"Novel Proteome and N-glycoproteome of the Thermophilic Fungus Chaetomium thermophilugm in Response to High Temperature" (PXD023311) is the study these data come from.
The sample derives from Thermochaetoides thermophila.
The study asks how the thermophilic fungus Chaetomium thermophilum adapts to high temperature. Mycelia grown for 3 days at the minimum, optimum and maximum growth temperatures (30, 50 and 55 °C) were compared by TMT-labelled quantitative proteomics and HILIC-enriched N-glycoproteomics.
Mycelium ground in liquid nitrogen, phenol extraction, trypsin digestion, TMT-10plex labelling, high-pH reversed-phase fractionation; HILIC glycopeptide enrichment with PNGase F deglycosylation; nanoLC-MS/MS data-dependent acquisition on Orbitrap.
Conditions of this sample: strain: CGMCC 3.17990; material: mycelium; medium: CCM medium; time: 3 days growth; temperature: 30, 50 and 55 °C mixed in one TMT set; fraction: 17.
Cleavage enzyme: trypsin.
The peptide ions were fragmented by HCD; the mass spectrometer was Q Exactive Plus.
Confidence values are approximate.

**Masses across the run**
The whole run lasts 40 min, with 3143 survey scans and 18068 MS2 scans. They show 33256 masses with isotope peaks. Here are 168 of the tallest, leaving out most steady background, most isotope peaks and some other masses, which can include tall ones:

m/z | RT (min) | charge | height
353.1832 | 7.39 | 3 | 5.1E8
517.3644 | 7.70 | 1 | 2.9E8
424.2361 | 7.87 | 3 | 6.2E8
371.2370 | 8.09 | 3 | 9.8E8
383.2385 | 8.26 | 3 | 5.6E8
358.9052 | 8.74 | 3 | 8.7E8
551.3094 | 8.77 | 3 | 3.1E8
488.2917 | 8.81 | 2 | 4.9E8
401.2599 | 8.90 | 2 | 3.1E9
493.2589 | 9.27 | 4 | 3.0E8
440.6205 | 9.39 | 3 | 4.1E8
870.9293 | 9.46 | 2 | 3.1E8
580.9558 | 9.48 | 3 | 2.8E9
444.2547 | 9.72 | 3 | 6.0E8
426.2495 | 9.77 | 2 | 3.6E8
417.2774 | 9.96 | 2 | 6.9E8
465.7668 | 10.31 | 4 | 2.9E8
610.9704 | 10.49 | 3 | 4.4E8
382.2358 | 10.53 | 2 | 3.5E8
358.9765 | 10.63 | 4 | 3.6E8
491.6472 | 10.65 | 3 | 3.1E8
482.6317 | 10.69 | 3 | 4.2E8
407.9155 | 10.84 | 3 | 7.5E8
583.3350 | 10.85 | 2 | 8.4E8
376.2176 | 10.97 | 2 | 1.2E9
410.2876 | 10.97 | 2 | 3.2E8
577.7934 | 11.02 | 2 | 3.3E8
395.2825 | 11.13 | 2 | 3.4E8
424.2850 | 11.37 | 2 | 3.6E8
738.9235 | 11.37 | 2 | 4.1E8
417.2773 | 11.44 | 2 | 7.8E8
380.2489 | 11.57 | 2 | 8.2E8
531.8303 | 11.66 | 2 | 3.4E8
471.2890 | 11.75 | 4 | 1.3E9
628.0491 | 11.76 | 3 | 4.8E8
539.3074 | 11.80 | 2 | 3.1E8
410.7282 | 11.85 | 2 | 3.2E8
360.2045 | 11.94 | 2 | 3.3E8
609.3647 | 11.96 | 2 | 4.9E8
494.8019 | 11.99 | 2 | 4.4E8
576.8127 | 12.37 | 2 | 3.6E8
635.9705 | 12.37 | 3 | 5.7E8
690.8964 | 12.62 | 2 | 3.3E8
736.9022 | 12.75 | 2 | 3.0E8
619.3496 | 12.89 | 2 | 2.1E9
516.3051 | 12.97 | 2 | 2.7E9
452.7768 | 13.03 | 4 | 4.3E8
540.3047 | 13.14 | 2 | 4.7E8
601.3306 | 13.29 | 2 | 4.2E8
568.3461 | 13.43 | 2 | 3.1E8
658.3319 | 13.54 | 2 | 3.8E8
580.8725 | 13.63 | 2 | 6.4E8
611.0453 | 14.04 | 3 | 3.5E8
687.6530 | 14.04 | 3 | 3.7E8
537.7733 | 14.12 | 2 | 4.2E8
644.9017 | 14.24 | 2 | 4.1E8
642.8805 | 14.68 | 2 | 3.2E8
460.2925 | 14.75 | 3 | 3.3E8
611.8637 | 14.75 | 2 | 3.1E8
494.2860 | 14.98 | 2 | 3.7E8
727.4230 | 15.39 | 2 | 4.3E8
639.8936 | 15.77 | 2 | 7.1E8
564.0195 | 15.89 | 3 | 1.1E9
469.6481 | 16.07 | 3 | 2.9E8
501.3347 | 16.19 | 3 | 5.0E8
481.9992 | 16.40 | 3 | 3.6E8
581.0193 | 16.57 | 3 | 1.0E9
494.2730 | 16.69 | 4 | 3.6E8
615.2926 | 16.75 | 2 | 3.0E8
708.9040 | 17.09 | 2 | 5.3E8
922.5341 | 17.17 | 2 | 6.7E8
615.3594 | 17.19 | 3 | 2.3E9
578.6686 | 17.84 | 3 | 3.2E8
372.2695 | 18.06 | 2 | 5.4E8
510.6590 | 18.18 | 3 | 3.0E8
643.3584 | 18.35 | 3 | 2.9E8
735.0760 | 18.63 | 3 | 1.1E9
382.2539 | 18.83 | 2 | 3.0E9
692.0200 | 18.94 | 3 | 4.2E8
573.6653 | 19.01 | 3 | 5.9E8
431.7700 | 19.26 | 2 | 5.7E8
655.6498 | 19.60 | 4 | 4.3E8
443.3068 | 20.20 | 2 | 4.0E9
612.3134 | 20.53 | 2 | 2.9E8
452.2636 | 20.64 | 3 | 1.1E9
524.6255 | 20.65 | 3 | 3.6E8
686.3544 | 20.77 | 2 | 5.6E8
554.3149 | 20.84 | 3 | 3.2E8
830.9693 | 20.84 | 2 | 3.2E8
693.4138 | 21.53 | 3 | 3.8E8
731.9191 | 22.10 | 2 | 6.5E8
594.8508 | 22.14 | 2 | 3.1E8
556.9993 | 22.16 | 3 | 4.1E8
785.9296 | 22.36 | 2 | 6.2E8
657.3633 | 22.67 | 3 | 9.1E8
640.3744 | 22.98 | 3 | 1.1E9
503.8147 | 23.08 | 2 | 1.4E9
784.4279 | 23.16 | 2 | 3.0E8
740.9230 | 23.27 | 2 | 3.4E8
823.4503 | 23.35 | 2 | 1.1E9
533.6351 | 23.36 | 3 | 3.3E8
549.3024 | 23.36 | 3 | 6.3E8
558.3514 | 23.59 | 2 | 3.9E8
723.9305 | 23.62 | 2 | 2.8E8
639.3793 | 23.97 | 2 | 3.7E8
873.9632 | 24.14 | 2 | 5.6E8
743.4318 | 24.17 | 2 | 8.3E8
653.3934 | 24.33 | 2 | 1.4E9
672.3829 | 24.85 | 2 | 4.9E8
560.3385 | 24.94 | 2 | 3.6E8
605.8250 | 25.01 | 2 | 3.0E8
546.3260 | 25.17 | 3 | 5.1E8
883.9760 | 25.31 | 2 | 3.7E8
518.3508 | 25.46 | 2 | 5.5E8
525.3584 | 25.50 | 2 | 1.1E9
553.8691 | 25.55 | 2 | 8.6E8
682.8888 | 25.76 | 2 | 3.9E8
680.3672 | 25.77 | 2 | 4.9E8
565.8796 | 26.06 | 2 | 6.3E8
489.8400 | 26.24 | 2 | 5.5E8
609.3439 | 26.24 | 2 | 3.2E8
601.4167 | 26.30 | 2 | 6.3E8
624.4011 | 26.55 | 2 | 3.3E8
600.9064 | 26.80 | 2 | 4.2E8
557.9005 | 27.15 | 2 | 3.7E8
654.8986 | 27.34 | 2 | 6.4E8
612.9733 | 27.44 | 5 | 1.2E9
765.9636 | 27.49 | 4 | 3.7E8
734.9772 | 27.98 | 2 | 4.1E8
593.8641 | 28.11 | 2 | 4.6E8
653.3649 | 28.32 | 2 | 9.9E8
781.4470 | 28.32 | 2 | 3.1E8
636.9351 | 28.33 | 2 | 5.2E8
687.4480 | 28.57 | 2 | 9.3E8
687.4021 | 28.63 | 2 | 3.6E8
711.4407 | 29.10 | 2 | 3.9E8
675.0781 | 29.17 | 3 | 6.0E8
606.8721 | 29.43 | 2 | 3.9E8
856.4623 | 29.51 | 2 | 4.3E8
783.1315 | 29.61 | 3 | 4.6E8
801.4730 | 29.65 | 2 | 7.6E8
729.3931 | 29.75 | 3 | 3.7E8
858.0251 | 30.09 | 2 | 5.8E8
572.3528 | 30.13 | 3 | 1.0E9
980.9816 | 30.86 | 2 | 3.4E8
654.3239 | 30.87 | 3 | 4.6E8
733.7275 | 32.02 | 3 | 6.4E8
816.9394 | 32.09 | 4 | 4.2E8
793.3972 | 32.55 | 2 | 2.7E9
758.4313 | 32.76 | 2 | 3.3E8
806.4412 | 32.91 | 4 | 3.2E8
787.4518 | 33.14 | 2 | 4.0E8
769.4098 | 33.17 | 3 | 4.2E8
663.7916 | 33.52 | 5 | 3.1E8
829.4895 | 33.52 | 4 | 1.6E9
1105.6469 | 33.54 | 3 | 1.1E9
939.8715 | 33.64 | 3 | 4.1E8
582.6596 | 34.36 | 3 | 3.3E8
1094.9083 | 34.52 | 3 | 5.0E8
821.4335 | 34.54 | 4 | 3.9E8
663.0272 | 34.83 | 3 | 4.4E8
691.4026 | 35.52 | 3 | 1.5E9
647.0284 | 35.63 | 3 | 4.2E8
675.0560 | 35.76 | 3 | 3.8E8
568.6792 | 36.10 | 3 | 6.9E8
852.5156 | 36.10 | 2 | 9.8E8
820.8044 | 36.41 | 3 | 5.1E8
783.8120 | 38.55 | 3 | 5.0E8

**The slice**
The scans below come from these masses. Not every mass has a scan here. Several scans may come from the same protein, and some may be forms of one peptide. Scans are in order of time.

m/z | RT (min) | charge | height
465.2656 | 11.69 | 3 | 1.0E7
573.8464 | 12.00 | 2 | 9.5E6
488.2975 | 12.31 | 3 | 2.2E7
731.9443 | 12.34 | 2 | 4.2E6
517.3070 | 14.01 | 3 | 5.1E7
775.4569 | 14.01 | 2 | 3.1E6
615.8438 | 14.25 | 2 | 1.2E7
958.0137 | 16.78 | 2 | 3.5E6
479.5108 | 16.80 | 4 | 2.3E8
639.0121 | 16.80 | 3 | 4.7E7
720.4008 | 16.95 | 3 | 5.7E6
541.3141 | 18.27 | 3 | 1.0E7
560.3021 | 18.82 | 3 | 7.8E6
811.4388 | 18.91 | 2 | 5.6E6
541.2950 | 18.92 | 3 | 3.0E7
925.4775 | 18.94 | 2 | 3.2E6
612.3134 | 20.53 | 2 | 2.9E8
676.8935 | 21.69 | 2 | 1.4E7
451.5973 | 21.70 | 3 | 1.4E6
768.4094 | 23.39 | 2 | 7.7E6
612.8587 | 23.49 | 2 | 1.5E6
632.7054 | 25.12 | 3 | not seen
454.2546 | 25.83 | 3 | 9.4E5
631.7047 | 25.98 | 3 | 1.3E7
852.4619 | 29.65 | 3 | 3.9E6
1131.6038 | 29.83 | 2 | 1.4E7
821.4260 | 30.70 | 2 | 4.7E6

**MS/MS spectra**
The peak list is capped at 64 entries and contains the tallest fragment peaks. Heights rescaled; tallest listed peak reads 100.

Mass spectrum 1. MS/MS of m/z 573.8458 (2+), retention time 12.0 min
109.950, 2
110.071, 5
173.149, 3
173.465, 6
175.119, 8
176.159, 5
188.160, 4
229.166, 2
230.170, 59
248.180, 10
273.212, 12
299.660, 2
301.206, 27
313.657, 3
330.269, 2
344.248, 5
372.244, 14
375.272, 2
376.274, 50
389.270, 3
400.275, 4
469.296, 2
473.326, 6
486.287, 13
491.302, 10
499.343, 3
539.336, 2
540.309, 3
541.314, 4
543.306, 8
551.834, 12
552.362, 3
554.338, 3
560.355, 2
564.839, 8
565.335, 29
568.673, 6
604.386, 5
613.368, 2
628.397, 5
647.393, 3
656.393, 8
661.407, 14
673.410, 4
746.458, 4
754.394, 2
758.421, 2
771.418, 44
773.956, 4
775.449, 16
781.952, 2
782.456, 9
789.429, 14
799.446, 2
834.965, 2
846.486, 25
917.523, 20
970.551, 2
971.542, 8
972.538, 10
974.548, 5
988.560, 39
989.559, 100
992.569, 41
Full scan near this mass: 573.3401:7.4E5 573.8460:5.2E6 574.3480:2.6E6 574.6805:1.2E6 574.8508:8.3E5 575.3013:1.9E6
Peak annotations: [(376.274, "y(1)"), (491.302, "y(2)"), (604.386, "y(3)"), (661.407, "y(4)"), (775.449, "y(5)"), (846.486, "y(6)"), (301.206, "b(1)"), (372.244, "b(2)"), (486.287, "b(3)"), (543.306, "b(4)"), (656.393, "b(5)"), (771.418, "b(6)"), (758.421, "y(5)-17"), (754.394, "b(6)-17"), (273.212, "a(1)"), (344.248, "a(2)"), (628.397, "a(5)"), (564.839, "parent-18(2+)"), (565.335, "parent-17(2+)"), (230.170, "intact tag")]
Best candidate: [TMT6plex]-AANGLDK[TMT6plex] [very high, 99%]

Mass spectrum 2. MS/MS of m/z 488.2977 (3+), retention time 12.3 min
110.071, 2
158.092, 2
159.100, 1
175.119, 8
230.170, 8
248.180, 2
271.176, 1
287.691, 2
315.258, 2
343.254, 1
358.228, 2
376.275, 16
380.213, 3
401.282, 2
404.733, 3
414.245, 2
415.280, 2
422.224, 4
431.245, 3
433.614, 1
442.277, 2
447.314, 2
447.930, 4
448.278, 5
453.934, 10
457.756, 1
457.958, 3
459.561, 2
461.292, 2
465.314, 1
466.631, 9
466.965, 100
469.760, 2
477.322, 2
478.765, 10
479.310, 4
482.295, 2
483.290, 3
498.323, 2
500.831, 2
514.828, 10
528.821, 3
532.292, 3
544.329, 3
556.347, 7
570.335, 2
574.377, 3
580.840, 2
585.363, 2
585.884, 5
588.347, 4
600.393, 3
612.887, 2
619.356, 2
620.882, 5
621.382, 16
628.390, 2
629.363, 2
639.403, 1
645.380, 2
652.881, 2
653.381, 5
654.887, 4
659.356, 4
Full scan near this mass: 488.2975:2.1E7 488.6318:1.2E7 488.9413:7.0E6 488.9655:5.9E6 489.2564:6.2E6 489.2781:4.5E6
Peak annotations: [(175.119, "y(1)"), (343.254, "b(1)"), (415.280, "b(3)(2+)"), (479.310, "b(5)(2+)"), (514.828, "b(6)(2+)"), (588.347, "b(7)(2+)"), (158.092, "y(1)-17"), (271.176, "y(2)-17"), (442.277, "y(4)-64"), (570.335, "y(6)-64"), (315.258, "a(1)"), (466.965, "parent-64(3+)"), (482.295, "parent-18(3+)"), (230.170, "intact tag")]
Best candidate: [TMT6plex]-IK[TMT6plex]EGAAM[Oxidation]IR [high, 90%]

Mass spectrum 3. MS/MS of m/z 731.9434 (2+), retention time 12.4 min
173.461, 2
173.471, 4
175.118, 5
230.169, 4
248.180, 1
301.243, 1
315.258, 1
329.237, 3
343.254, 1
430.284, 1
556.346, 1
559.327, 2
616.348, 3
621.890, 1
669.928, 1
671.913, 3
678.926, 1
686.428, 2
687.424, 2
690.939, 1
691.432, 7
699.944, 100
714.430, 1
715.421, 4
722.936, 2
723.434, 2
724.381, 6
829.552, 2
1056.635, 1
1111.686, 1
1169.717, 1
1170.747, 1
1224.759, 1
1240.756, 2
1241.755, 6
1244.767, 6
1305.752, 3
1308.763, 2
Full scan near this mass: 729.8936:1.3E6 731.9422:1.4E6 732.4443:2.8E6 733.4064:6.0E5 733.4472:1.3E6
Peak annotations: [(175.118, "y(1)"), (343.254, "b(1)"), (829.552, "b(3)"), (1056.635, "y(8)-64"), (1111.686, "b(7)-64"), (315.258, "a(1)"), (699.944, "parent-64(2+)"), (722.936, "parent-18(2+)"), (723.434, "parent-17(2+)"), (230.169, "intact tag")]
Best candidate: [TMT6plex]-IK[TMT6plex]EGAAM[Oxidation]IR [high, 90%]

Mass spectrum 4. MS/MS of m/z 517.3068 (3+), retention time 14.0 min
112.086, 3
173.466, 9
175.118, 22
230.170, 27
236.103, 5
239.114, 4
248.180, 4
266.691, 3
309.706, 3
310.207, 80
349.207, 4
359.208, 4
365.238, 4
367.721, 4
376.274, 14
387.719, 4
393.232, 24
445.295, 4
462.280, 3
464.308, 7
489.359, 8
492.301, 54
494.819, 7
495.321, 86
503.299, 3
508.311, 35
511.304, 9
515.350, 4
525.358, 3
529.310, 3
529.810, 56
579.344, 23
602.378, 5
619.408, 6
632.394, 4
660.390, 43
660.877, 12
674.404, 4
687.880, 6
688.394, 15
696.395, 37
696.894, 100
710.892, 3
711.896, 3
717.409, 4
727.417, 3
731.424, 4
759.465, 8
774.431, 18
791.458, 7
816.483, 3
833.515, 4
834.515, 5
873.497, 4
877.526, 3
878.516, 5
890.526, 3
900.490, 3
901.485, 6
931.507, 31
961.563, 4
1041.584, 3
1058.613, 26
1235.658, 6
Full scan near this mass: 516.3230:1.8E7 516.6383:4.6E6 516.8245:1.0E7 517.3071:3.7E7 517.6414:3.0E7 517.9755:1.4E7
Peak annotations: [(175.118, "y(1)"), (266.691, "y(2)(2+)"), (619.408, "y(3)"), (310.207, "y(3)(2+)"), (367.721, "y(4)(2+)"), (791.458, "y(5)"), (890.526, "y(6)"), (961.563, "y(7)"), (1058.613, "y(8)"), (529.810, "y(8)(2+)"), (579.344, "y(9)(2+)"), (393.232, "b(1)"), (492.301, "b(2)"), (660.390, "b(4)"), (759.465, "b(5)"), (816.483, "b(6)"), (931.507, "b(7)"), (688.394, "b(9)(2+)"), (515.350, "y(2)-17"), (602.378, "y(3)-17"), (717.409, "y(4)-17"), (359.208, "y(4)-17(2+)"), (774.431, "y(5)-17"), (387.719, "y(5)-17(2+)"), (873.497, "y(6)-17"), (1041.584, "y(8)-17"), (365.238, "a(1)"), (464.308, "a(2)"), (632.394, "a(4)"), (511.304, "parent-18(3+)"), (445.295, "internal SK[TMT6plex]"), (112.086, "immonium R-17"), (230.170, "intact tag")]
Best candidate: [TMT6plex]-YVPAVGDSK[TMT6plex]R [very high, 99%]

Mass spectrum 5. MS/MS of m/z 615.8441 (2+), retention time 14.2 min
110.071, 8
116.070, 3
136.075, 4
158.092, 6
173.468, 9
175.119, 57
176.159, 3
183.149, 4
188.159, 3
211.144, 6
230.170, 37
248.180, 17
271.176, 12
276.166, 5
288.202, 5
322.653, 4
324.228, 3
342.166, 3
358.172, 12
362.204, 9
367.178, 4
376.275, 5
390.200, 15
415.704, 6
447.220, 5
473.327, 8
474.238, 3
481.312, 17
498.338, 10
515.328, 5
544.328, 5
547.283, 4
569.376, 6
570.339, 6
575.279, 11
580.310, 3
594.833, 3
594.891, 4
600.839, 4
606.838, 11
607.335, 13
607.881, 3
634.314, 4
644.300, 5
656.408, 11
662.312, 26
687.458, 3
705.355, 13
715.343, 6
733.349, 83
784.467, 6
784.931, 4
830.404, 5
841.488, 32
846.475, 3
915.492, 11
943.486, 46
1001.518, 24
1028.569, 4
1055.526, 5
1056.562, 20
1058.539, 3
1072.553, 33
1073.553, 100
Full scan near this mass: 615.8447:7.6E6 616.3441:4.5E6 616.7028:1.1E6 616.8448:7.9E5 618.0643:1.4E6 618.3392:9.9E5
Peak annotations: [(175.119, "y(1)"), (288.202, "y(2)"), (498.338, "y(4)"), (569.376, "y(5)"), (656.408, "y(6)"), (784.467, "y(7)"), (841.488, "y(8)"), (390.200, "b(1)"), (447.220, "b(2)"), (575.279, "b(3)"), (662.312, "b(4)"), (733.349, "b(5)"), (830.404, "b(6)"), (943.486, "b(7)"), (1056.562, "b(8)"), (158.092, "y(1)-17"), (271.176, "y(2)-17"), (481.312, "y(4)-17"), (644.300, "b(4)-18"), (715.343, "b(5)-18"), (362.204, "a(1)"), (547.283, "a(3)"), (634.314, "a(4)"), (705.355, "a(5)"), (915.492, "a(7)"), (1028.569, "a(8)"), (606.838, "parent-18(2+)"), (607.335, "parent-17(2+)"), (183.149, "internal PL-28"), (211.144, "internal PL"), (324.228, "internal PLL"), (230.170, "intact tag")]
Best candidate: [TMT6plex]-C[Carbamidomethyl]GQSAPLLR [very high, 99%]

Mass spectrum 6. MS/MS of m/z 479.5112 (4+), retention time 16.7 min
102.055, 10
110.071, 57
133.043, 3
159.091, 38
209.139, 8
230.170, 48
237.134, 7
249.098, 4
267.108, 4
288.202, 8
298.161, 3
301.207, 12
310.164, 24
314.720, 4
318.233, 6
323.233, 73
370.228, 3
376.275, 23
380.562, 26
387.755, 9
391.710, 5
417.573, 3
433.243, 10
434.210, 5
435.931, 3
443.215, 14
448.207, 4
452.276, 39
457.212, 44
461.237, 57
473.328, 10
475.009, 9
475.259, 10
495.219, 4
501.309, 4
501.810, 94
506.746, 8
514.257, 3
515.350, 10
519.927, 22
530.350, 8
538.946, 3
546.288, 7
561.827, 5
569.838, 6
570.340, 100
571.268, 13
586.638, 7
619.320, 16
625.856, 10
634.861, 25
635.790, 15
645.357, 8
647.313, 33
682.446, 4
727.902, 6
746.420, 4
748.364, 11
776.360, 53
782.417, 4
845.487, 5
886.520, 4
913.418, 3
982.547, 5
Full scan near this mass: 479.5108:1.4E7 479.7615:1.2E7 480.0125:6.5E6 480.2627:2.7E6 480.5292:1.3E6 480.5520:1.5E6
Peak annotations: [(376.275, "y(1)"), (323.233, "y(3)(2+)"), (387.755, "y(4)(2+)"), (452.276, "y(5)(2+)"), (501.810, "y(6)(2+)"), (570.340, "y(7)(2+)"), (380.562, "y(7)(3+)"), (634.861, "y(8)(2+)"), (727.902, "y(9)(2+)"), (538.946, "y(10)(3+)"), (301.207, "b(1)"), (461.237, "b(2)"), (647.313, "b(3)"), (776.360, "b(4)"), (913.418, "b(5)"), (457.212, "b(5)(2+)"), (506.746, "b(6)(2+)"), (571.268, "b(7)(2+)"), (635.790, "b(8)(2+)"), (515.350, "y(2)-17"), (314.720, "y(3)-17(2+)"), (886.520, "y(5)-17"), (561.827, "y(7)-17(2+)"), (625.856, "y(8)-18(2+)"), (448.207, "b(5)-18(2+)"), (433.243, "a(2)"), (619.320, "a(3)"), (748.364, "a(4)"), (475.009, "parent-18(4+)"), (475.259, "parent-17(4+)"), (209.139, "internal HV-28"), (237.134, "internal HV"), (249.098, "internal EH-18"), (267.108, "internal EH"), (495.219, "internal EHVE"), (102.055, "immonium E"), (110.071, "immonium H"), (133.043, "immonium C(cam)"), (159.091, "immonium W"), (230.170, "intact tag")]
Best candidate: [TMT6plex]-AC[Carbamidomethyl]WEHVEEIRK[TMT6plex] [very high, 99%]

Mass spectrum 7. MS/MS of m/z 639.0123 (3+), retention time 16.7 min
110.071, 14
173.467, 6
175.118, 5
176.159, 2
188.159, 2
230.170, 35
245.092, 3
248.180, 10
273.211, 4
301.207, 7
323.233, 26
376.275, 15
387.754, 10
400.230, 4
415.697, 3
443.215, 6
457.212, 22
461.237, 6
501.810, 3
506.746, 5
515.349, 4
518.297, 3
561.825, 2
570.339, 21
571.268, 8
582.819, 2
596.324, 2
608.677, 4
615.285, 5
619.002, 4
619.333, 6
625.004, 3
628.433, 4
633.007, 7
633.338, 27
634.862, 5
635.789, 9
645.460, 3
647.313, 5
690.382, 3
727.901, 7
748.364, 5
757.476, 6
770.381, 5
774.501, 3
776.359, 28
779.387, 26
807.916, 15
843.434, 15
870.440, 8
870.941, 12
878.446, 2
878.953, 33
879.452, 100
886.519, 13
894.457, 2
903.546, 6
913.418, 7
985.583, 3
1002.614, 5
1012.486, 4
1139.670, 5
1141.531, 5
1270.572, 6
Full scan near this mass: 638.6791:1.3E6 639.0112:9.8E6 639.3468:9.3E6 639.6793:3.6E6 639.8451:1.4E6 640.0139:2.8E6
The same neutral mass as scan 6, in a different charge state and at about the same time. Shared peaks include that scan's b(8)(2+), y(1), y(3)(2+), y(4)(2+), y(6)(2+), y(7)(2+), y(8)(2+) and y(9)(2+).
Peak annotations: [(376.275, "y(1)"), (645.460, "y(3)"), (323.233, "y(3)(2+)"), (774.501, "y(4)"), (387.754, "y(4)(2+)"), (903.546, "y(5)"), (1002.614, "y(6)"), (501.810, "y(6)(2+)"), (1139.670, "y(7)"), (570.339, "y(7)(2+)"), (634.862, "y(8)(2+)"), (727.901, "y(9)(2+)"), (807.916, "y(10)(2+)"), (301.207, "b(1)"), (461.237, "b(2)"), (647.313, "b(3)"), (776.359, "b(4)"), (913.418, "b(5)"), (457.212, "b(5)(2+)"), (1012.486, "b(6)"), (506.746, "b(6)(2+)"), (1141.531, "b(7)"), (571.268, "b(7)(2+)"), (1270.572, "b(8)"), (635.789, "b(8)(2+)"), (770.381, "b(10)(2+)"), (515.349, "y(2)-17"), (628.433, "y(3)-17"), (757.476, "y(4)-17"), (886.519, "y(5)-17"), (985.583, "y(6)-17"), (561.825, "y(7)-17(2+)"), (273.211, "a(1)"), (748.364, "a(4)"), (633.007, "parent-18(3+)"), (633.338, "parent-17(3+)"), (110.071, "immonium H"), (230.170, "intact tag")]
Best candidate: [TMT6plex]-AC[Carbamidomethyl]WEHVEEIRK[TMT6plex] [very high, 99%]

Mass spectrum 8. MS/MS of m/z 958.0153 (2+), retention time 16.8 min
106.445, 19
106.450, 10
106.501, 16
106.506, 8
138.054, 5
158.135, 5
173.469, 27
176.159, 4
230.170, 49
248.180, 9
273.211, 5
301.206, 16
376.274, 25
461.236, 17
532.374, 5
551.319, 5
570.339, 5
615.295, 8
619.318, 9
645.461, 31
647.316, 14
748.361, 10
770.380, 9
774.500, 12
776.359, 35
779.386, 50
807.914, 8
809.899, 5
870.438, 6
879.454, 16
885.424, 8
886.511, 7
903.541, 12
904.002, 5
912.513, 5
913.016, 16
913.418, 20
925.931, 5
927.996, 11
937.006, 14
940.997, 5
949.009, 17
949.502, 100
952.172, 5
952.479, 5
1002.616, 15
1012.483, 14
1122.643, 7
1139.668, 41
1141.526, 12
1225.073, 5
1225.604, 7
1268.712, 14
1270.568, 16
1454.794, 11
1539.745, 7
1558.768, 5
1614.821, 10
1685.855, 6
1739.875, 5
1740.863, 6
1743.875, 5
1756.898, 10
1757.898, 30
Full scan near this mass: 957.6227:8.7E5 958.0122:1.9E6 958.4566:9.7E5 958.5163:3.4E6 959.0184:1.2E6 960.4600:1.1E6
The same neutral mass as scan 6, at another charge and at about the same time. The peaks in common include that scan's b(1), b(2), b(3), b(4), b(5), y(1) and y(7)(2+).
Peak annotations: [(376.274, "y(1)"), (532.374, "y(2)"), (645.461, "y(3)"), (774.500, "y(4)"), (903.541, "y(5)"), (1002.616, "y(6)"), (1139.668, "y(7)"), (570.339, "y(7)(2+)"), (1268.712, "y(8)"), (1454.794, "y(9)"), (1614.821, "y(10)"), (807.914, "y(10)(2+)"), (301.206, "b(1)"), (461.236, "b(2)"), (647.316, "b(3)"), (776.359, "b(4)"), (913.418, "b(5)"), (1012.483, "b(6)"), (1141.526, "b(7)"), (1270.568, "b(8)"), (1539.745, "b(10)"), (770.380, "b(10)(2+)"), (886.511, "y(5)-17"), (1122.643, "y(7)-17"), (273.211, "a(1)"), (619.318, "a(3)"), (748.361, "a(4)"), (885.424, "a(5)"), (949.009, "parent-18(2+)"), (949.502, "parent-17(2+)"), (230.170, "intact tag")]
Best candidate: [TMT6plex]-AC[Carbamidomethyl]WEHVEEIRK[TMT6plex] [very high, 99%]

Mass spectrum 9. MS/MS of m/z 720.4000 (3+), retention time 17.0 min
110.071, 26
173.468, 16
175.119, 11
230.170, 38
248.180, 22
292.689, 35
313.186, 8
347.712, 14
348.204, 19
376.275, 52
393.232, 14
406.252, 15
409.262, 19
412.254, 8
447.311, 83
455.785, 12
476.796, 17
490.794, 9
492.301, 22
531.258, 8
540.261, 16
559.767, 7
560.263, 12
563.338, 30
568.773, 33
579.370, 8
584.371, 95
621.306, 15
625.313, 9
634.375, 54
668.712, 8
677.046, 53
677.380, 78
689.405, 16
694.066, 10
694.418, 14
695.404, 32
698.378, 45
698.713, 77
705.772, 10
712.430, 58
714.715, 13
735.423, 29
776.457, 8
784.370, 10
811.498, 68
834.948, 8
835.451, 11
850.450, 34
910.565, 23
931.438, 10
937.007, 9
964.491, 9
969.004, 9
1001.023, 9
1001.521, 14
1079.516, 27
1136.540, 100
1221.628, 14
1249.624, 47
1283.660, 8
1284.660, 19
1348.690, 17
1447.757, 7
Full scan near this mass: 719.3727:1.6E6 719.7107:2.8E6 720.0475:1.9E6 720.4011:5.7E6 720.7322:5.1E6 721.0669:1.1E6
Peak annotations: [(376.275, "y(1)"), (447.311, "y(2)"), (584.371, "y(3)"), (292.689, "y(3)(2+)"), (712.430, "y(4)"), (811.498, "y(5)"), (406.252, "y(5)(2+)"), (910.565, "y(6)"), (455.785, "y(6)(2+)"), (393.232, "b(1)"), (492.301, "b(2)"), (563.338, "b(3)"), (634.375, "b(4)"), (735.423, "b(5)"), (850.450, "b(6)"), (964.491, "b(7)"), (1079.516, "b(8)"), (1136.540, "b(9)"), (1249.624, "b(10)"), (1348.690, "b(11)"), (1447.757, "b(12)"), (694.418, "y(4)-18"), (695.404, "y(4)-17"), (348.204, "y(4)-17(2+)"), (1221.628, "a(10)"), (110.071, "immonium H"), (230.170, "intact tag")]
Best candidate: [TMT6plex]-YVAATDNDGLVVQHAK[TMT6plex] [very high, 99%]

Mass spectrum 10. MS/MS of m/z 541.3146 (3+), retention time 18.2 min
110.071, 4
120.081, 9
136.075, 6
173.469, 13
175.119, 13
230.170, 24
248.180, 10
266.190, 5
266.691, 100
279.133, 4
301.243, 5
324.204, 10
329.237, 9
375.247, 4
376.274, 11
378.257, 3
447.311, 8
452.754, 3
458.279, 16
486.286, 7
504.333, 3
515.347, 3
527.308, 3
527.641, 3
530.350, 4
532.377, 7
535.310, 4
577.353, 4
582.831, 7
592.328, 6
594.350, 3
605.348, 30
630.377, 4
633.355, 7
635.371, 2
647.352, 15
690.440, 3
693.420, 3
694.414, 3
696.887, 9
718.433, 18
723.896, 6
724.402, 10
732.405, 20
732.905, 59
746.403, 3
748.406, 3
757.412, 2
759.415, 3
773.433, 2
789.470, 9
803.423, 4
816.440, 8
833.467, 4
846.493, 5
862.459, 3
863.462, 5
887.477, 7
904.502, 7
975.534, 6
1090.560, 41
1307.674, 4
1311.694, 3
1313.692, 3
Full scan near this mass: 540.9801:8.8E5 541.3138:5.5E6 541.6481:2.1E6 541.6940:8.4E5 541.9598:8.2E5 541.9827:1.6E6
Peak annotations: [(175.119, "y(1)"), (532.377, "y(2)"), (266.691, "y(2)(2+)"), (324.204, "y(3)(2+)"), (833.467, "y(5)"), (904.502, "y(6)"), (452.754, "y(6)(2+)"), (582.831, "y(8)(2+)"), (647.352, "y(9)(2+)"), (329.237, "b(1)"), (458.279, "b(2)"), (605.348, "b(3)"), (718.433, "b(4)"), (789.470, "b(5)"), (846.493, "b(6)"), (975.534, "b(7)"), (1090.560, "b(8)"), (515.347, "y(2)-17"), (630.377, "y(3)-17"), (759.415, "y(4)-17"), (816.440, "y(5)-17"), (887.477, "y(6)-17"), (301.243, "a(1)"), (577.353, "a(3)"), (690.440, "a(4)"), (535.310, "parent-18(3+)"), (120.081, "immonium F"), (230.170, "intact tag")]
Best candidate: [TMT6plex]-VEFIAGEDK[TMT6plex]R [very high, 99%]
Probable second peptide in the scan: [TMT6plex]-GAGAFTQYM[Oxidation]AK[TMT6plex] [z=3] - y(1) 376.274, y(2) 447.311, b(4) 486.286, y(3) 594.350, b(5) 633.355, y(4) 757.412, b(7) 862.459

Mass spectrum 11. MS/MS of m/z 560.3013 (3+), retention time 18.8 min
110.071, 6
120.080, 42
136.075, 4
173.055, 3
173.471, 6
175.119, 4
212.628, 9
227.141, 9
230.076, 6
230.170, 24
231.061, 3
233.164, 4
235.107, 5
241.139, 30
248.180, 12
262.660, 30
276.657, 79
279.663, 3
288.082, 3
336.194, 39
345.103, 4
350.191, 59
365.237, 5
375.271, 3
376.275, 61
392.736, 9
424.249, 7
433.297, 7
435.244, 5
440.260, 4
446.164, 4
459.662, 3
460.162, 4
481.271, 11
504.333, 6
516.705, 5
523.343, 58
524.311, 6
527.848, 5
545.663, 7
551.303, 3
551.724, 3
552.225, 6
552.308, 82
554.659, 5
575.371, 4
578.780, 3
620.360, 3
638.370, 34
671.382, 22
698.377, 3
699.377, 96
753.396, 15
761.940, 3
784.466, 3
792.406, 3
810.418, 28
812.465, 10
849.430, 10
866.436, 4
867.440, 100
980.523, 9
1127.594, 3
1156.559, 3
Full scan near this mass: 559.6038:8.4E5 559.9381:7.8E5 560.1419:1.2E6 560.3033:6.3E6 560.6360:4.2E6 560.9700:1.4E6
Peak annotations: [(376.275, "y(1)"), (523.343, "y(2)"), (638.370, "y(3)"), (753.396, "y(4)"), (810.418, "y(5)"), (867.440, "y(6)"), (980.523, "y(7)"), (1127.594, "y(8)"), (424.249, "b(1)"), (212.628, "b(1)(2+)"), (481.271, "b(2)"), (241.139, "b(2)(2+)"), (552.308, "b(3)"), (276.657, "b(3)(2+)"), (699.377, "b(4)"), (350.191, "b(4)(2+)"), (812.465, "b(5)"), (435.244, "b(6)(2+)"), (1156.559, "b(9)"), (578.780, "b(9)(2+)"), (620.360, "y(3)-18"), (792.406, "y(5)-18"), (849.430, "y(6)-18"), (524.311, "a(3)"), (671.382, "a(4)"), (784.466, "a(5)"), (173.055, "internal GD"), (230.076, "internal GGD"), (231.061, "internal DD"), (288.082, "internal GDD"), (345.103, "internal GGDD"), (110.071, "immonium H"), (120.080, "immonium F"), (230.170, "intact tag")]
Best candidate: [TMT6plex]-H[Carbamidomethyl]GAFIGGDDFK[TMT6plex] [high, 90%]

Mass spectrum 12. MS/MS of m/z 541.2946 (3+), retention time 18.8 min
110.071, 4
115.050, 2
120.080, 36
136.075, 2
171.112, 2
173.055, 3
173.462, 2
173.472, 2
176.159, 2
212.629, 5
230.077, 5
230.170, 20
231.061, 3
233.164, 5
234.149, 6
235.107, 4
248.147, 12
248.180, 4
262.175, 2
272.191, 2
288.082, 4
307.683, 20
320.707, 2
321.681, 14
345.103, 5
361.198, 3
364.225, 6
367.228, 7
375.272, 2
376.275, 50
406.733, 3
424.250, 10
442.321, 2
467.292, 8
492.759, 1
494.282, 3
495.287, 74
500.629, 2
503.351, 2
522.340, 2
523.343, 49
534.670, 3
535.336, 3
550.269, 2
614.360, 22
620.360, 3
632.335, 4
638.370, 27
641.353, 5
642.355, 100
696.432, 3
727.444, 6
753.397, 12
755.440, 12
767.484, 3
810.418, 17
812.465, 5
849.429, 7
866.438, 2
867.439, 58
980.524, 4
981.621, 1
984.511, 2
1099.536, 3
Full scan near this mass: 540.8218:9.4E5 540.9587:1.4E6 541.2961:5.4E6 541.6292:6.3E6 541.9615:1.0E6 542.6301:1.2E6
Against scan 11, the neutral mass is about 57.02 Da lighter. Recurring here: scan 11's y(1), y(2), y(3), y(4), y(5), y(6) and y(7). Moved by the same mass, divided by the ion's charge: scan 11's b(1) to 367.228, b(2) to 424.250, b(2)(2+) to 212.629, b(3) to 495.287, b(3)(2+) to 248.147.
Peak annotations: [(376.275, "y(1)"), (523.343, "y(2)"), (262.175, "y(2)(2+)"), (638.370, "y(3)"), (753.397, "y(4)"), (810.418, "y(5)"), (867.439, "y(6)"), (980.524, "y(7)"), (367.228, "b(1)"), (424.250, "b(2)"), (212.629, "b(2)(2+)"), (495.287, "b(3)"), (248.147, "b(3)(2+)"), (642.355, "b(4)"), (321.681, "b(4)(2+)"), (755.440, "b(5)"), (812.465, "b(6)"), (406.733, "b(6)(2+)"), (984.511, "b(8)"), (492.759, "b(8)(2+)"), (1099.536, "b(9)"), (550.269, "b(9)(2+)"), (620.360, "y(3)-18"), (849.429, "y(6)-18"), (467.292, "a(3)"), (614.360, "a(4)"), (727.444, "a(5)"), (115.050, "internal GG"), (171.112, "internal IG"), (173.055, "internal GD"), (230.077, "internal GGD"), (231.061, "internal DD"), (288.082, "internal GDD"), (345.103, "internal GGDD"), (110.071, "immonium H"), (120.080, "immonium F"), (230.170, "intact tag")]
Best candidate: [TMT6plex]-HGAFIGGDDFK[TMT6plex] [very high, 99%]

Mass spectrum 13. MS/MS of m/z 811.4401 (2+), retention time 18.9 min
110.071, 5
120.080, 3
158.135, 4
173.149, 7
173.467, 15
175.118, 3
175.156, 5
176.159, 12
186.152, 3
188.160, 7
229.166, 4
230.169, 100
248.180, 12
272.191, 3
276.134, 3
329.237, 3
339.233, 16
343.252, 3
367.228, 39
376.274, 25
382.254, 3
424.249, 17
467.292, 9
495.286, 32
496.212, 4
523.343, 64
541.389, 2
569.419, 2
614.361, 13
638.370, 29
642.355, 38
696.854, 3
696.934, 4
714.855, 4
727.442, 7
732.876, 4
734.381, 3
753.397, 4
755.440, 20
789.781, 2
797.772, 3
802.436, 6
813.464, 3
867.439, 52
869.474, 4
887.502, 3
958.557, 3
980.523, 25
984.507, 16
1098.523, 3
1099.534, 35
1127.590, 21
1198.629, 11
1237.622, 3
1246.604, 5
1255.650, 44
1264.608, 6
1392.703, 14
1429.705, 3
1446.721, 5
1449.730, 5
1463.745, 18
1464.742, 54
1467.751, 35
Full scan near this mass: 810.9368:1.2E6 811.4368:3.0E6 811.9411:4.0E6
The same neutral mass as scan 12, at another charge and at about the same time. Recurring here: scan 12's b(8), b(9), y(1), y(2), y(3), y(4), y(6) and y(7).
Peak annotations: [(376.274, "y(1)"), (523.343, "y(2)"), (638.370, "y(3)"), (753.397, "y(4)"), (867.439, "y(6)"), (980.523, "y(7)"), (1127.590, "y(8)"), (1198.629, "y(9)"), (1255.650, "y(10)"), (367.228, "b(1)"), (424.249, "b(2)"), (495.286, "b(3)"), (642.355, "b(4)"), (755.440, "b(5)"), (869.474, "b(7)"), (984.507, "b(8)"), (1099.534, "b(9)"), (1246.604, "b(10)"), (339.233, "a(1)"), (467.292, "a(3)"), (614.361, "a(4)"), (727.442, "a(5)"), (802.436, "parent-18(2+)"), (276.134, "internal GAF"), (110.071, "immonium H"), (120.080, "immonium F"), (230.169, "intact tag")]
Best candidate: [TMT6plex]-HGAFIGGDDFK[TMT6plex] [very high, 99%]

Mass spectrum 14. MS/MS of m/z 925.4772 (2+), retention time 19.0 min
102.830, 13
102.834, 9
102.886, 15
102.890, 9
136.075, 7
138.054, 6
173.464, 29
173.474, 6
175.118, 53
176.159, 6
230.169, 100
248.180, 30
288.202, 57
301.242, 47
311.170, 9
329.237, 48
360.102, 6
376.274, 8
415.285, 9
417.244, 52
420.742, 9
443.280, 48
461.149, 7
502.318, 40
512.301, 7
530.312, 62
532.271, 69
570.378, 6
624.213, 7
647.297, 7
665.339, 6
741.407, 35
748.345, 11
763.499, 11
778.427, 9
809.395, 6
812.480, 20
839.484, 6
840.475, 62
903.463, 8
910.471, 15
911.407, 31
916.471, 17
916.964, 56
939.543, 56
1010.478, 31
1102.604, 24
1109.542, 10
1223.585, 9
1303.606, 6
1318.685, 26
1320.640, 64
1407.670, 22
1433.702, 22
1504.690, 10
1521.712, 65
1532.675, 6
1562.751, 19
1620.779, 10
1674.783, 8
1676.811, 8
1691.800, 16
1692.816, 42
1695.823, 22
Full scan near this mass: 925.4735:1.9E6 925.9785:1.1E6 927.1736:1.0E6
Peak annotations: [(175.118, "y(1)"), (288.202, "y(2)"), (417.244, "y(3)"), (532.271, "y(4)"), (647.297, "y(5)"), (748.345, "y(6)"), (911.407, "y(7)"), (1010.478, "y(8)"), (1109.542, "y(9)"), (1223.585, "y(10)"), (1320.640, "y(11)"), (1407.670, "y(12)"), (1521.712, "y(13)"), (329.237, "b(1)"), (443.280, "b(2)"), (530.312, "b(3)"), (741.407, "b(5)"), (840.475, "b(6)"), (939.543, "b(7)"), (1102.604, "b(8)"), (1318.685, "b(10)"), (1433.702, "b(11)"), (1562.751, "b(12)"), (1303.606, "y(11)-17"), (1504.690, "y(13)-17"), (512.301, "b(3)-18"), (301.242, "a(1)"), (415.285, "a(2)"), (502.318, "a(3)"), (812.480, "a(6)"), (916.471, "parent-18(2+)"), (916.964, "parent-17(2+)"), (311.170, "internal PNV"), (360.102, "internal DDE"), (461.149, "internal TDDE"), (136.075, "immonium Y"), (230.169, "intact tag")]
Best candidate: [TMT6plex]-VNSPNVVYTDDEIR [very high, 99%]

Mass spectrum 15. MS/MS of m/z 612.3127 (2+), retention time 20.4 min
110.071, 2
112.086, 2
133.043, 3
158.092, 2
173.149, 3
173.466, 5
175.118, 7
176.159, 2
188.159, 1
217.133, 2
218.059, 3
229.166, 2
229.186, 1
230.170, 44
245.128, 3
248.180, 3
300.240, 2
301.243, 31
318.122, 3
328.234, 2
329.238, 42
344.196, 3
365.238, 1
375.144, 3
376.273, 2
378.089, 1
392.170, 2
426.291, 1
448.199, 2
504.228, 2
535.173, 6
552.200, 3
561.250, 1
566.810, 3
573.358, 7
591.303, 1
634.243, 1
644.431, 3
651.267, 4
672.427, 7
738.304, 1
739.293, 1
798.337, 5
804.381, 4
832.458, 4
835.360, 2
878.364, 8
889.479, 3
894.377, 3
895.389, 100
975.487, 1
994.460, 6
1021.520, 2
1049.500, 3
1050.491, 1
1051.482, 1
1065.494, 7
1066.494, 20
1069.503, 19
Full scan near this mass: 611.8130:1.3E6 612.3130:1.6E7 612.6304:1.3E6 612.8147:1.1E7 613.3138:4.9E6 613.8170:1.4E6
Peak annotations: [(175.118, "y(1)"), (392.170, "y(3)"), (552.200, "y(4)"), (651.267, "y(5)"), (798.337, "y(6)"), (895.389, "y(7)"), (448.199, "y(7)(2+)"), (329.238, "b(1)"), (426.291, "b(2)"), (573.358, "b(3)"), (672.427, "b(4)"), (832.458, "b(5)"), (889.479, "b(6)"), (1049.500, "b(7)"), (158.092, "y(1)-17"), (318.122, "y(2)-17"), (375.144, "y(3)-17"), (535.173, "y(4)-17"), (634.243, "y(5)-17"), (878.364, "y(7)-17"), (301.243, "a(1)"), (644.431, "a(4)"), (1021.520, "a(7)"), (217.133, "internal PF-28"), (218.059, "internal C[Carbamidomethyl]G"), (245.128, "internal PF"), (344.196, "internal PFV"), (378.089, "internal C[Carbamidomethyl]GC[Carbamidomethyl]"), (504.228, "internal PFVC[Carbamidomethyl]"), (561.250, "internal PFVC[Carbamidomethyl]G"), (112.086, "immonium R-17"), (133.043, "immonium C(cam)"), (230.170, "intact tag")]
Best candidate: [TMT6plex]-VPFVC[Carbamidomethyl]GC[Carbamidomethyl]R [very high, 99%]

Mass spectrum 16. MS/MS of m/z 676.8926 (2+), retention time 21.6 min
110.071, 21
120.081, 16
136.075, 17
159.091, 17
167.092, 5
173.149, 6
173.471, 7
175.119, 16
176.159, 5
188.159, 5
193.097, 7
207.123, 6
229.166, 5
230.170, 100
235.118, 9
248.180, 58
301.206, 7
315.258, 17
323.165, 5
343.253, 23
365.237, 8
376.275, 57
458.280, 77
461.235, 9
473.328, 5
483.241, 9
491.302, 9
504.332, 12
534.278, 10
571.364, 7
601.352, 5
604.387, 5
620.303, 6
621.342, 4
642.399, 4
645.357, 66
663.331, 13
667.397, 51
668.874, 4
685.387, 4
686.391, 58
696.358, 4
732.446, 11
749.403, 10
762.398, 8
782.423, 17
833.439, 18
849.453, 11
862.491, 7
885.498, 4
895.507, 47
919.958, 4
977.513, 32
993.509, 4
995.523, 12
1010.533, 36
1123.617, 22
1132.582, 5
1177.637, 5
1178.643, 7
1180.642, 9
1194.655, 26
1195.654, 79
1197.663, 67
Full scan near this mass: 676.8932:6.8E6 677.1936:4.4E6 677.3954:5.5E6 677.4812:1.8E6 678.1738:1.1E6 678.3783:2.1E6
Peak annotations: [(376.275, "y(1)"), (504.332, "y(2)"), (667.397, "y(3)"), (782.423, "y(4)"), (895.507, "y(5)"), (1010.533, "y(6)"), (343.253, "b(1)"), (458.280, "b(2)"), (571.364, "b(3)"), (686.391, "b(4)"), (849.453, "b(5)"), (977.513, "b(6)"), (993.509, "y(6)-17"), (315.258, "a(1)"), (136.075, "immonium Y"), (230.170, "intact tag")]
Best candidate: [TMT6plex]-LDIDYQK[TMT6plex] [very high, 99%]

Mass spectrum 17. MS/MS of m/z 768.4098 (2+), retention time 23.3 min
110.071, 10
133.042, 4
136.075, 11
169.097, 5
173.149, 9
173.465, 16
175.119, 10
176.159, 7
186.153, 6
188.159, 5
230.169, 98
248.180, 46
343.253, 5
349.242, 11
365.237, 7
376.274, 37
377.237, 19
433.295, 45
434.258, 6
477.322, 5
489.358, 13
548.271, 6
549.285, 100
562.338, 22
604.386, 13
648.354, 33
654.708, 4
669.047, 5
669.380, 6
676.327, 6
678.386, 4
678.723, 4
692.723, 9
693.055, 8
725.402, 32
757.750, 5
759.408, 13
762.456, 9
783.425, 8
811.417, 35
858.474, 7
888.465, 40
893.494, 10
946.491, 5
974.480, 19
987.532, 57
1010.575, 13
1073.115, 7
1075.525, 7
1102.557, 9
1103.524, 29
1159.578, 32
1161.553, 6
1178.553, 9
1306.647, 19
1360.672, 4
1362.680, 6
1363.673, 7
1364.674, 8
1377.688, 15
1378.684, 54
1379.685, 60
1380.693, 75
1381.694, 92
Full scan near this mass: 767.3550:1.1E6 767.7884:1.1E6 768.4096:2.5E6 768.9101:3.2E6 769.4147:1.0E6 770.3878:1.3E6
Peak annotations: [(376.274, "y(1)"), (433.295, "y(2)"), (562.338, "y(3)"), (725.402, "y(4)"), (888.465, "y(5)"), (987.532, "y(6)"), (1102.557, "y(7)"), (1159.578, "y(8)"), (377.237, "b(1)"), (434.258, "b(2)"), (549.285, "b(3)"), (648.354, "b(4)"), (811.417, "b(5)"), (974.480, "b(6)"), (1103.524, "b(7)"), (349.242, "a(1)"), (783.425, "a(5)"), (946.491, "a(6)"), (1075.525, "a(7)"), (759.408, "parent-18(2+)"), (136.075, "immonium Y"), (230.169, "intact tag")]
Best candidate: [TMT6plex]-FGDVYYEGK[TMT6plex] [very high, 99%]

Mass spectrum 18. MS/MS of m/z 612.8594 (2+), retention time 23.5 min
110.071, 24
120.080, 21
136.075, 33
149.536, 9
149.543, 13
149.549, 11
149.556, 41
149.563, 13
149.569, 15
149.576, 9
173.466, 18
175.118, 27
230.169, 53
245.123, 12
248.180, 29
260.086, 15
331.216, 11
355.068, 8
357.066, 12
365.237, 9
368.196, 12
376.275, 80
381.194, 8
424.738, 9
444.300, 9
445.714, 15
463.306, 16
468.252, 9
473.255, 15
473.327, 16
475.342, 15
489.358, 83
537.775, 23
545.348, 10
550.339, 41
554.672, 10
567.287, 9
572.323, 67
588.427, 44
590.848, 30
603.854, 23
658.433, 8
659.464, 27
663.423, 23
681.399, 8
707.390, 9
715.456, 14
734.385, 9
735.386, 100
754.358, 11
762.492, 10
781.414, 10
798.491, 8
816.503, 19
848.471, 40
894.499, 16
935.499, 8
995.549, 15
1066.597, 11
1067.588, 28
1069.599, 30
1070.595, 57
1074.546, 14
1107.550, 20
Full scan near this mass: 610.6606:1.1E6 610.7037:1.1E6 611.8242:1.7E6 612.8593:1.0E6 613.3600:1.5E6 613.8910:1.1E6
Peak annotations: [(175.118, "y(1)"), (567.287, "y(5)"), (781.414, "y(7)"), (894.499, "y(8)"), (331.216, "b(1)"), (444.300, "b(2)"), (545.348, "b(3)"), (658.433, "b(4)"), (715.456, "b(5)"), (816.503, "b(6)"), (245.123, "y(2)-17"), (798.491, "b(6)-18"), (603.854, "parent-18(2+)"), (120.080, "immonium F"), (230.169, "intact tag")]
Best candidate: [TMT6plex]-TLTLGTFSR [high, 90%]
Probable second peptide in the scan: [TMT6plex]-DGAVYISGDAAVIK[TMT6plex] [z=3] - y(1) 376.275, b(3) 473.255, y(2) 489.358, b(4) 572.323, y(3) 588.427, y(4) 659.464, b(5) 735.386, b(6) 848.471, b(7) 935.499, b(9) 1107.550

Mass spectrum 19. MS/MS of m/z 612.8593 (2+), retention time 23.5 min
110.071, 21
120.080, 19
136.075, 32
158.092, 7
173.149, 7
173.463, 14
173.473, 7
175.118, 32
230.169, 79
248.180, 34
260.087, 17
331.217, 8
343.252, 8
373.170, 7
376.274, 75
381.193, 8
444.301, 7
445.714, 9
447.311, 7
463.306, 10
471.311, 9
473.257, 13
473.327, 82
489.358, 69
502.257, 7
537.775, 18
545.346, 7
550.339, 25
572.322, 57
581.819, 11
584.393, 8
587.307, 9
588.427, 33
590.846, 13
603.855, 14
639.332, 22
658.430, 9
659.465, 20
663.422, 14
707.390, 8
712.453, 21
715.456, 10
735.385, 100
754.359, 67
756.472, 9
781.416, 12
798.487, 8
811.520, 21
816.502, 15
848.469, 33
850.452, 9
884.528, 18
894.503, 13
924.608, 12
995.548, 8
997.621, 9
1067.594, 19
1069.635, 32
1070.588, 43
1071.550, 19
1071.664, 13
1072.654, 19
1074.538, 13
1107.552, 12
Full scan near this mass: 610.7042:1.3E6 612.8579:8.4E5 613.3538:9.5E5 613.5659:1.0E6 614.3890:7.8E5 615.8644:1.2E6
The same precursor as scan 18 and at about the same time. Recurring here: that scan's b(2), b(3), b(4), b(5), b(6), y(1), y(7) and y(8).
Peak annotations: [(175.118, "y(1)"), (781.416, "y(7)"), (894.503, "y(8)"), (331.217, "b(1)"), (444.301, "b(2)"), (545.346, "b(3)"), (658.430, "b(4)"), (715.456, "b(5)"), (816.502, "b(6)"), (158.092, "y(1)-17"), (798.487, "b(6)-18"), (603.855, "parent-18(2+)"), (120.080, "immonium F"), (230.169, "intact tag")]
Best candidate: [TMT6plex]-TLTLGTFSR [high, 90%]
Probable second peptide in the scan: [TMT6plex]-DGAVYISGDAAVIK[TMT6plex] [z=3] - y(1) 376.274, b(3) 473.257, y(2) 489.358, b(4) 572.322, y(3) 588.427, y(4) 659.465, b(5) 735.385, b(6) 848.469, b(9) 1107.552

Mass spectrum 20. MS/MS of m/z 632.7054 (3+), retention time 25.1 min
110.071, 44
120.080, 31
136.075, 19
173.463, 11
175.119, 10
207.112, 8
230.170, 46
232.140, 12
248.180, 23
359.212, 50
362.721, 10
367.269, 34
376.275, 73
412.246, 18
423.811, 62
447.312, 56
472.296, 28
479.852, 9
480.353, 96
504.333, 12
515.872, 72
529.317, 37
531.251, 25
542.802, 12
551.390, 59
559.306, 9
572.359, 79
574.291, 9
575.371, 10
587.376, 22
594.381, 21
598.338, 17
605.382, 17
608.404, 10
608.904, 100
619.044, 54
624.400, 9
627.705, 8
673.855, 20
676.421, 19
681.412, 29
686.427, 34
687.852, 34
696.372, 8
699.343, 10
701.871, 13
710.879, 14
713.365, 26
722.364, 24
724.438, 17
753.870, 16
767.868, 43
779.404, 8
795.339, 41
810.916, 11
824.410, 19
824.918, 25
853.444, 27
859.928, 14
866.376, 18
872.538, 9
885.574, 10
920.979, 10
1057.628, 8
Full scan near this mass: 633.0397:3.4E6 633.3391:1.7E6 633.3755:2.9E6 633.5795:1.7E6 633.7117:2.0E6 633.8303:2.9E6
Peak annotations: [(376.275, "y(1)"), (367.269, "y(2)(2+)"), (423.811, "y(3)(2+)"), (480.353, "y(4)(2+)"), (515.872, "y(5)(2+)"), (551.390, "y(6)(2+)"), (608.904, "y(7)(2+)"), (359.212, "b(1)"), (472.296, "b(2)"), (529.317, "b(3)"), (795.339, "b(5)"), (866.376, "b(6)"), (230.170, "intact tag")]
Best candidate: [TMT6plex]-ELGC[Trioxidation]DAALLK[TMT6plex]K[TMT6plex] [high, 90%]

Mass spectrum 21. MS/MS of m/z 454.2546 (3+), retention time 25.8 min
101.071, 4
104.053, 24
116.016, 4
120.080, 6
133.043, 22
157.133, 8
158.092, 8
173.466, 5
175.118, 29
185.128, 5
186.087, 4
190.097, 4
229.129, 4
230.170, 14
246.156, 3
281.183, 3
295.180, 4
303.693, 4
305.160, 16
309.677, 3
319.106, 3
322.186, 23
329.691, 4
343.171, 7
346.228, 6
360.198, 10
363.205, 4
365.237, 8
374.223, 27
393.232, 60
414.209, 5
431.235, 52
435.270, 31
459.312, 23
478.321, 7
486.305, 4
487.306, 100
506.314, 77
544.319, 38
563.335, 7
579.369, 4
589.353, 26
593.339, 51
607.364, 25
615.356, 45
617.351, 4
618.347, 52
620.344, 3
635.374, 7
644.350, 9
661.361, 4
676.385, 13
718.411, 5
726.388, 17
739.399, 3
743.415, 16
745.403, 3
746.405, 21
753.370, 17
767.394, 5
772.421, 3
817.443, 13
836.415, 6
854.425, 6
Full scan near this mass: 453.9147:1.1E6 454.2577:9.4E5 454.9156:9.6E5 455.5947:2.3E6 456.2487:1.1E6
Peak annotations: [(175.118, "y(1)"), (246.156, "y(2)"), (360.198, "y(3)"), (431.235, "y(4)"), (544.319, "y(5)"), (615.356, "y(6)"), (743.415, "y(7)"), (374.223, "b(2)"), (487.306, "b(3)"), (618.347, "b(4)"), (746.405, "b(5)"), (817.443, "b(6)"), (158.092, "y(1)-17"), (229.129, "y(2)-17"), (343.171, "y(3)-17"), (414.209, "y(4)-17"), (726.388, "y(7)-17"), (346.228, "a(2)"), (459.312, "a(3)"), (718.411, "a(5)"), (157.133, "internal AI-28"), (185.128, "internal AI"), (186.087, "internal AN"), (101.071, "immonium Q"), (104.053, "immonium M"), (230.170, "intact tag")]
Best candidate: [TMT6plex]-GSLMQAIANAR [very high, 99%]

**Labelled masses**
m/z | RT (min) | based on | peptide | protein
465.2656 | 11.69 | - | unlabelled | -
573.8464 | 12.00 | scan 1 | [TMT6plex]-AANGLDK[TMT6plex] | inositol-3-phosphate synthase (G0SDP4)
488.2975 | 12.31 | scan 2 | [TMT6plex]-IK[TMT6plex]EGAAM[Oxidation]IR | pyridoxal 5'-phosphate synthase (glutamine hydrolyzing) (G0S7V9)
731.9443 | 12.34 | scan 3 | [TMT6plex]-IK[TMT6plex]EGAAM[Oxidation]IR | pyridoxal 5'-phosphate synthase (glutamine hydrolyzing) (G0S7V9)
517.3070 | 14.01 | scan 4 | [TMT6plex]-YVPAVGDSK[TMT6plex]R | inositol-3-phosphate synthase (G0SDP4)
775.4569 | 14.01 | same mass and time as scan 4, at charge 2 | [TMT6plex]-YVPAVGDSK[TMT6plex]R | inositol-3-phosphate synthase (G0SDP4)
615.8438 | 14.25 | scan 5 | [TMT6plex]-C[Carbamidomethyl]GQSAPLLR | Putative very-long-chain protein (G0SA02)
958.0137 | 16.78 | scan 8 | [TMT6plex]-AC[Carbamidomethyl]WEHVEEIRK[TMT6plex] | inositol-3-phosphate synthase (G0SDP4)
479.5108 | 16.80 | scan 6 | [TMT6plex]-AC[Carbamidomethyl]WEHVEEIRK[TMT6plex] | inositol-3-phosphate synthase (G0SDP4)
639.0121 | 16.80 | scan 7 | [TMT6plex]-AC[Carbamidomethyl]WEHVEEIRK[TMT6plex] | inositol-3-phosphate synthase (G0SDP4)
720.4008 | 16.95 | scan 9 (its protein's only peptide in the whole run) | [TMT6plex]-YVAATDNDGLVVQHAK[TMT6plex] | RNA polymerase II assembly factor Rtp1 C-terminal domain-containing protein (G0RZG7) (rests on one peptide)
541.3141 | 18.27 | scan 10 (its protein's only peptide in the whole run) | [TMT6plex]-VEFIAGEDK[TMT6plex]R | RNA helicase (G0SBQ7) (rests on one peptide)
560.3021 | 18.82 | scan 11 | [TMT6plex]-H[Carbamidomethyl]GAFIGGDDFK[TMT6plex] | inositol-3-phosphate synthase (G0SDP4)
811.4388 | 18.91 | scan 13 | [TMT6plex]-HGAFIGGDDFK[TMT6plex] | inositol-3-phosphate synthase (G0SDP4)
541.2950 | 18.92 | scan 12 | [TMT6plex]-HGAFIGGDDFK[TMT6plex] | inositol-3-phosphate synthase (G0SDP4)
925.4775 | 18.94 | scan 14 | [TMT6plex]-VNSPNVVYTDDEIR | inositol-3-phosphate synthase (G0SDP4)
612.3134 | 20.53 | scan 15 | [TMT6plex]-VPFVC[Carbamidomethyl]GC[Carbamidomethyl]R | pyridoxal 5'-phosphate synthase (glutamine hydrolyzing) (G0S7V9)
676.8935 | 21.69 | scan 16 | [TMT6plex]-LDIDYQK[TMT6plex] | PSP proline-rich domain-containing protein (G0RYD3)
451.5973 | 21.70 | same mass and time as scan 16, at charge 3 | [TMT6plex]-LDIDYQK[TMT6plex] | PSP proline-rich domain-containing protein (G0RYD3)
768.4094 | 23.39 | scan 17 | [TMT6plex]-FGDVYYEGK[TMT6plex] | PSP proline-rich domain-containing protein (G0RYD3)
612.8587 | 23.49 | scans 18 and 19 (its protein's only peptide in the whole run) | [TMT6plex]-TLTLGTFSR | Uncharacterized protein (G0S5B5) (rests on one peptide)
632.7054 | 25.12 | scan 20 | [TMT6plex]-ELGC[Trioxidation]DAALLK[TMT6plex]K[TMT6plex] | pyridoxal 5'-phosphate synthase (glutamine hydrolyzing) (G0S7V9)
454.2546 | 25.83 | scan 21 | [TMT6plex]-GSLMQAIANAR | Putative very-long-chain protein (G0SA02)
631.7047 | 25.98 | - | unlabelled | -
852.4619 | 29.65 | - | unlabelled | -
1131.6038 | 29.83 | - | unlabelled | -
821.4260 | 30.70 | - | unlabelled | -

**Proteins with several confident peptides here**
- Scans 1, 4, 6, 7, 8, 11, 12, 13 and 14: 5 peptides of inositol-3-phosphate synthase (CTHT_0052500, G0SDP4, Chaetomium thermophilum). These scans cover residues 43-56, 237-247, 254-260, 334-344 and 424-433 of its 552 residues.
- Scans 2, 3, 15 and 20: 3 peptides of pyridoxal 5'-phosphate synthase (glutamine hydrolyzing) (CTHT_0037170, G0S7V9, Chaetomium thermophilum). These scans cover residues 133-140, 149-157 and 202-212 of its 312 residues.
- Scans 5 and 21: 2 peptides of Putative very-long-chain protein (CTHT_0040520, G0SA02, Chaetomium thermophilum). These scans cover residues 627-637 and 750-758 of its 893 residues.
- Scans 16 and 17: 2 peptides of PSP proline-rich domain-containing protein (CTHT_0006280, G0RYD3, Chaetomium thermophilum). These scans cover residues 243-249 and 266-274 of its 591 residues.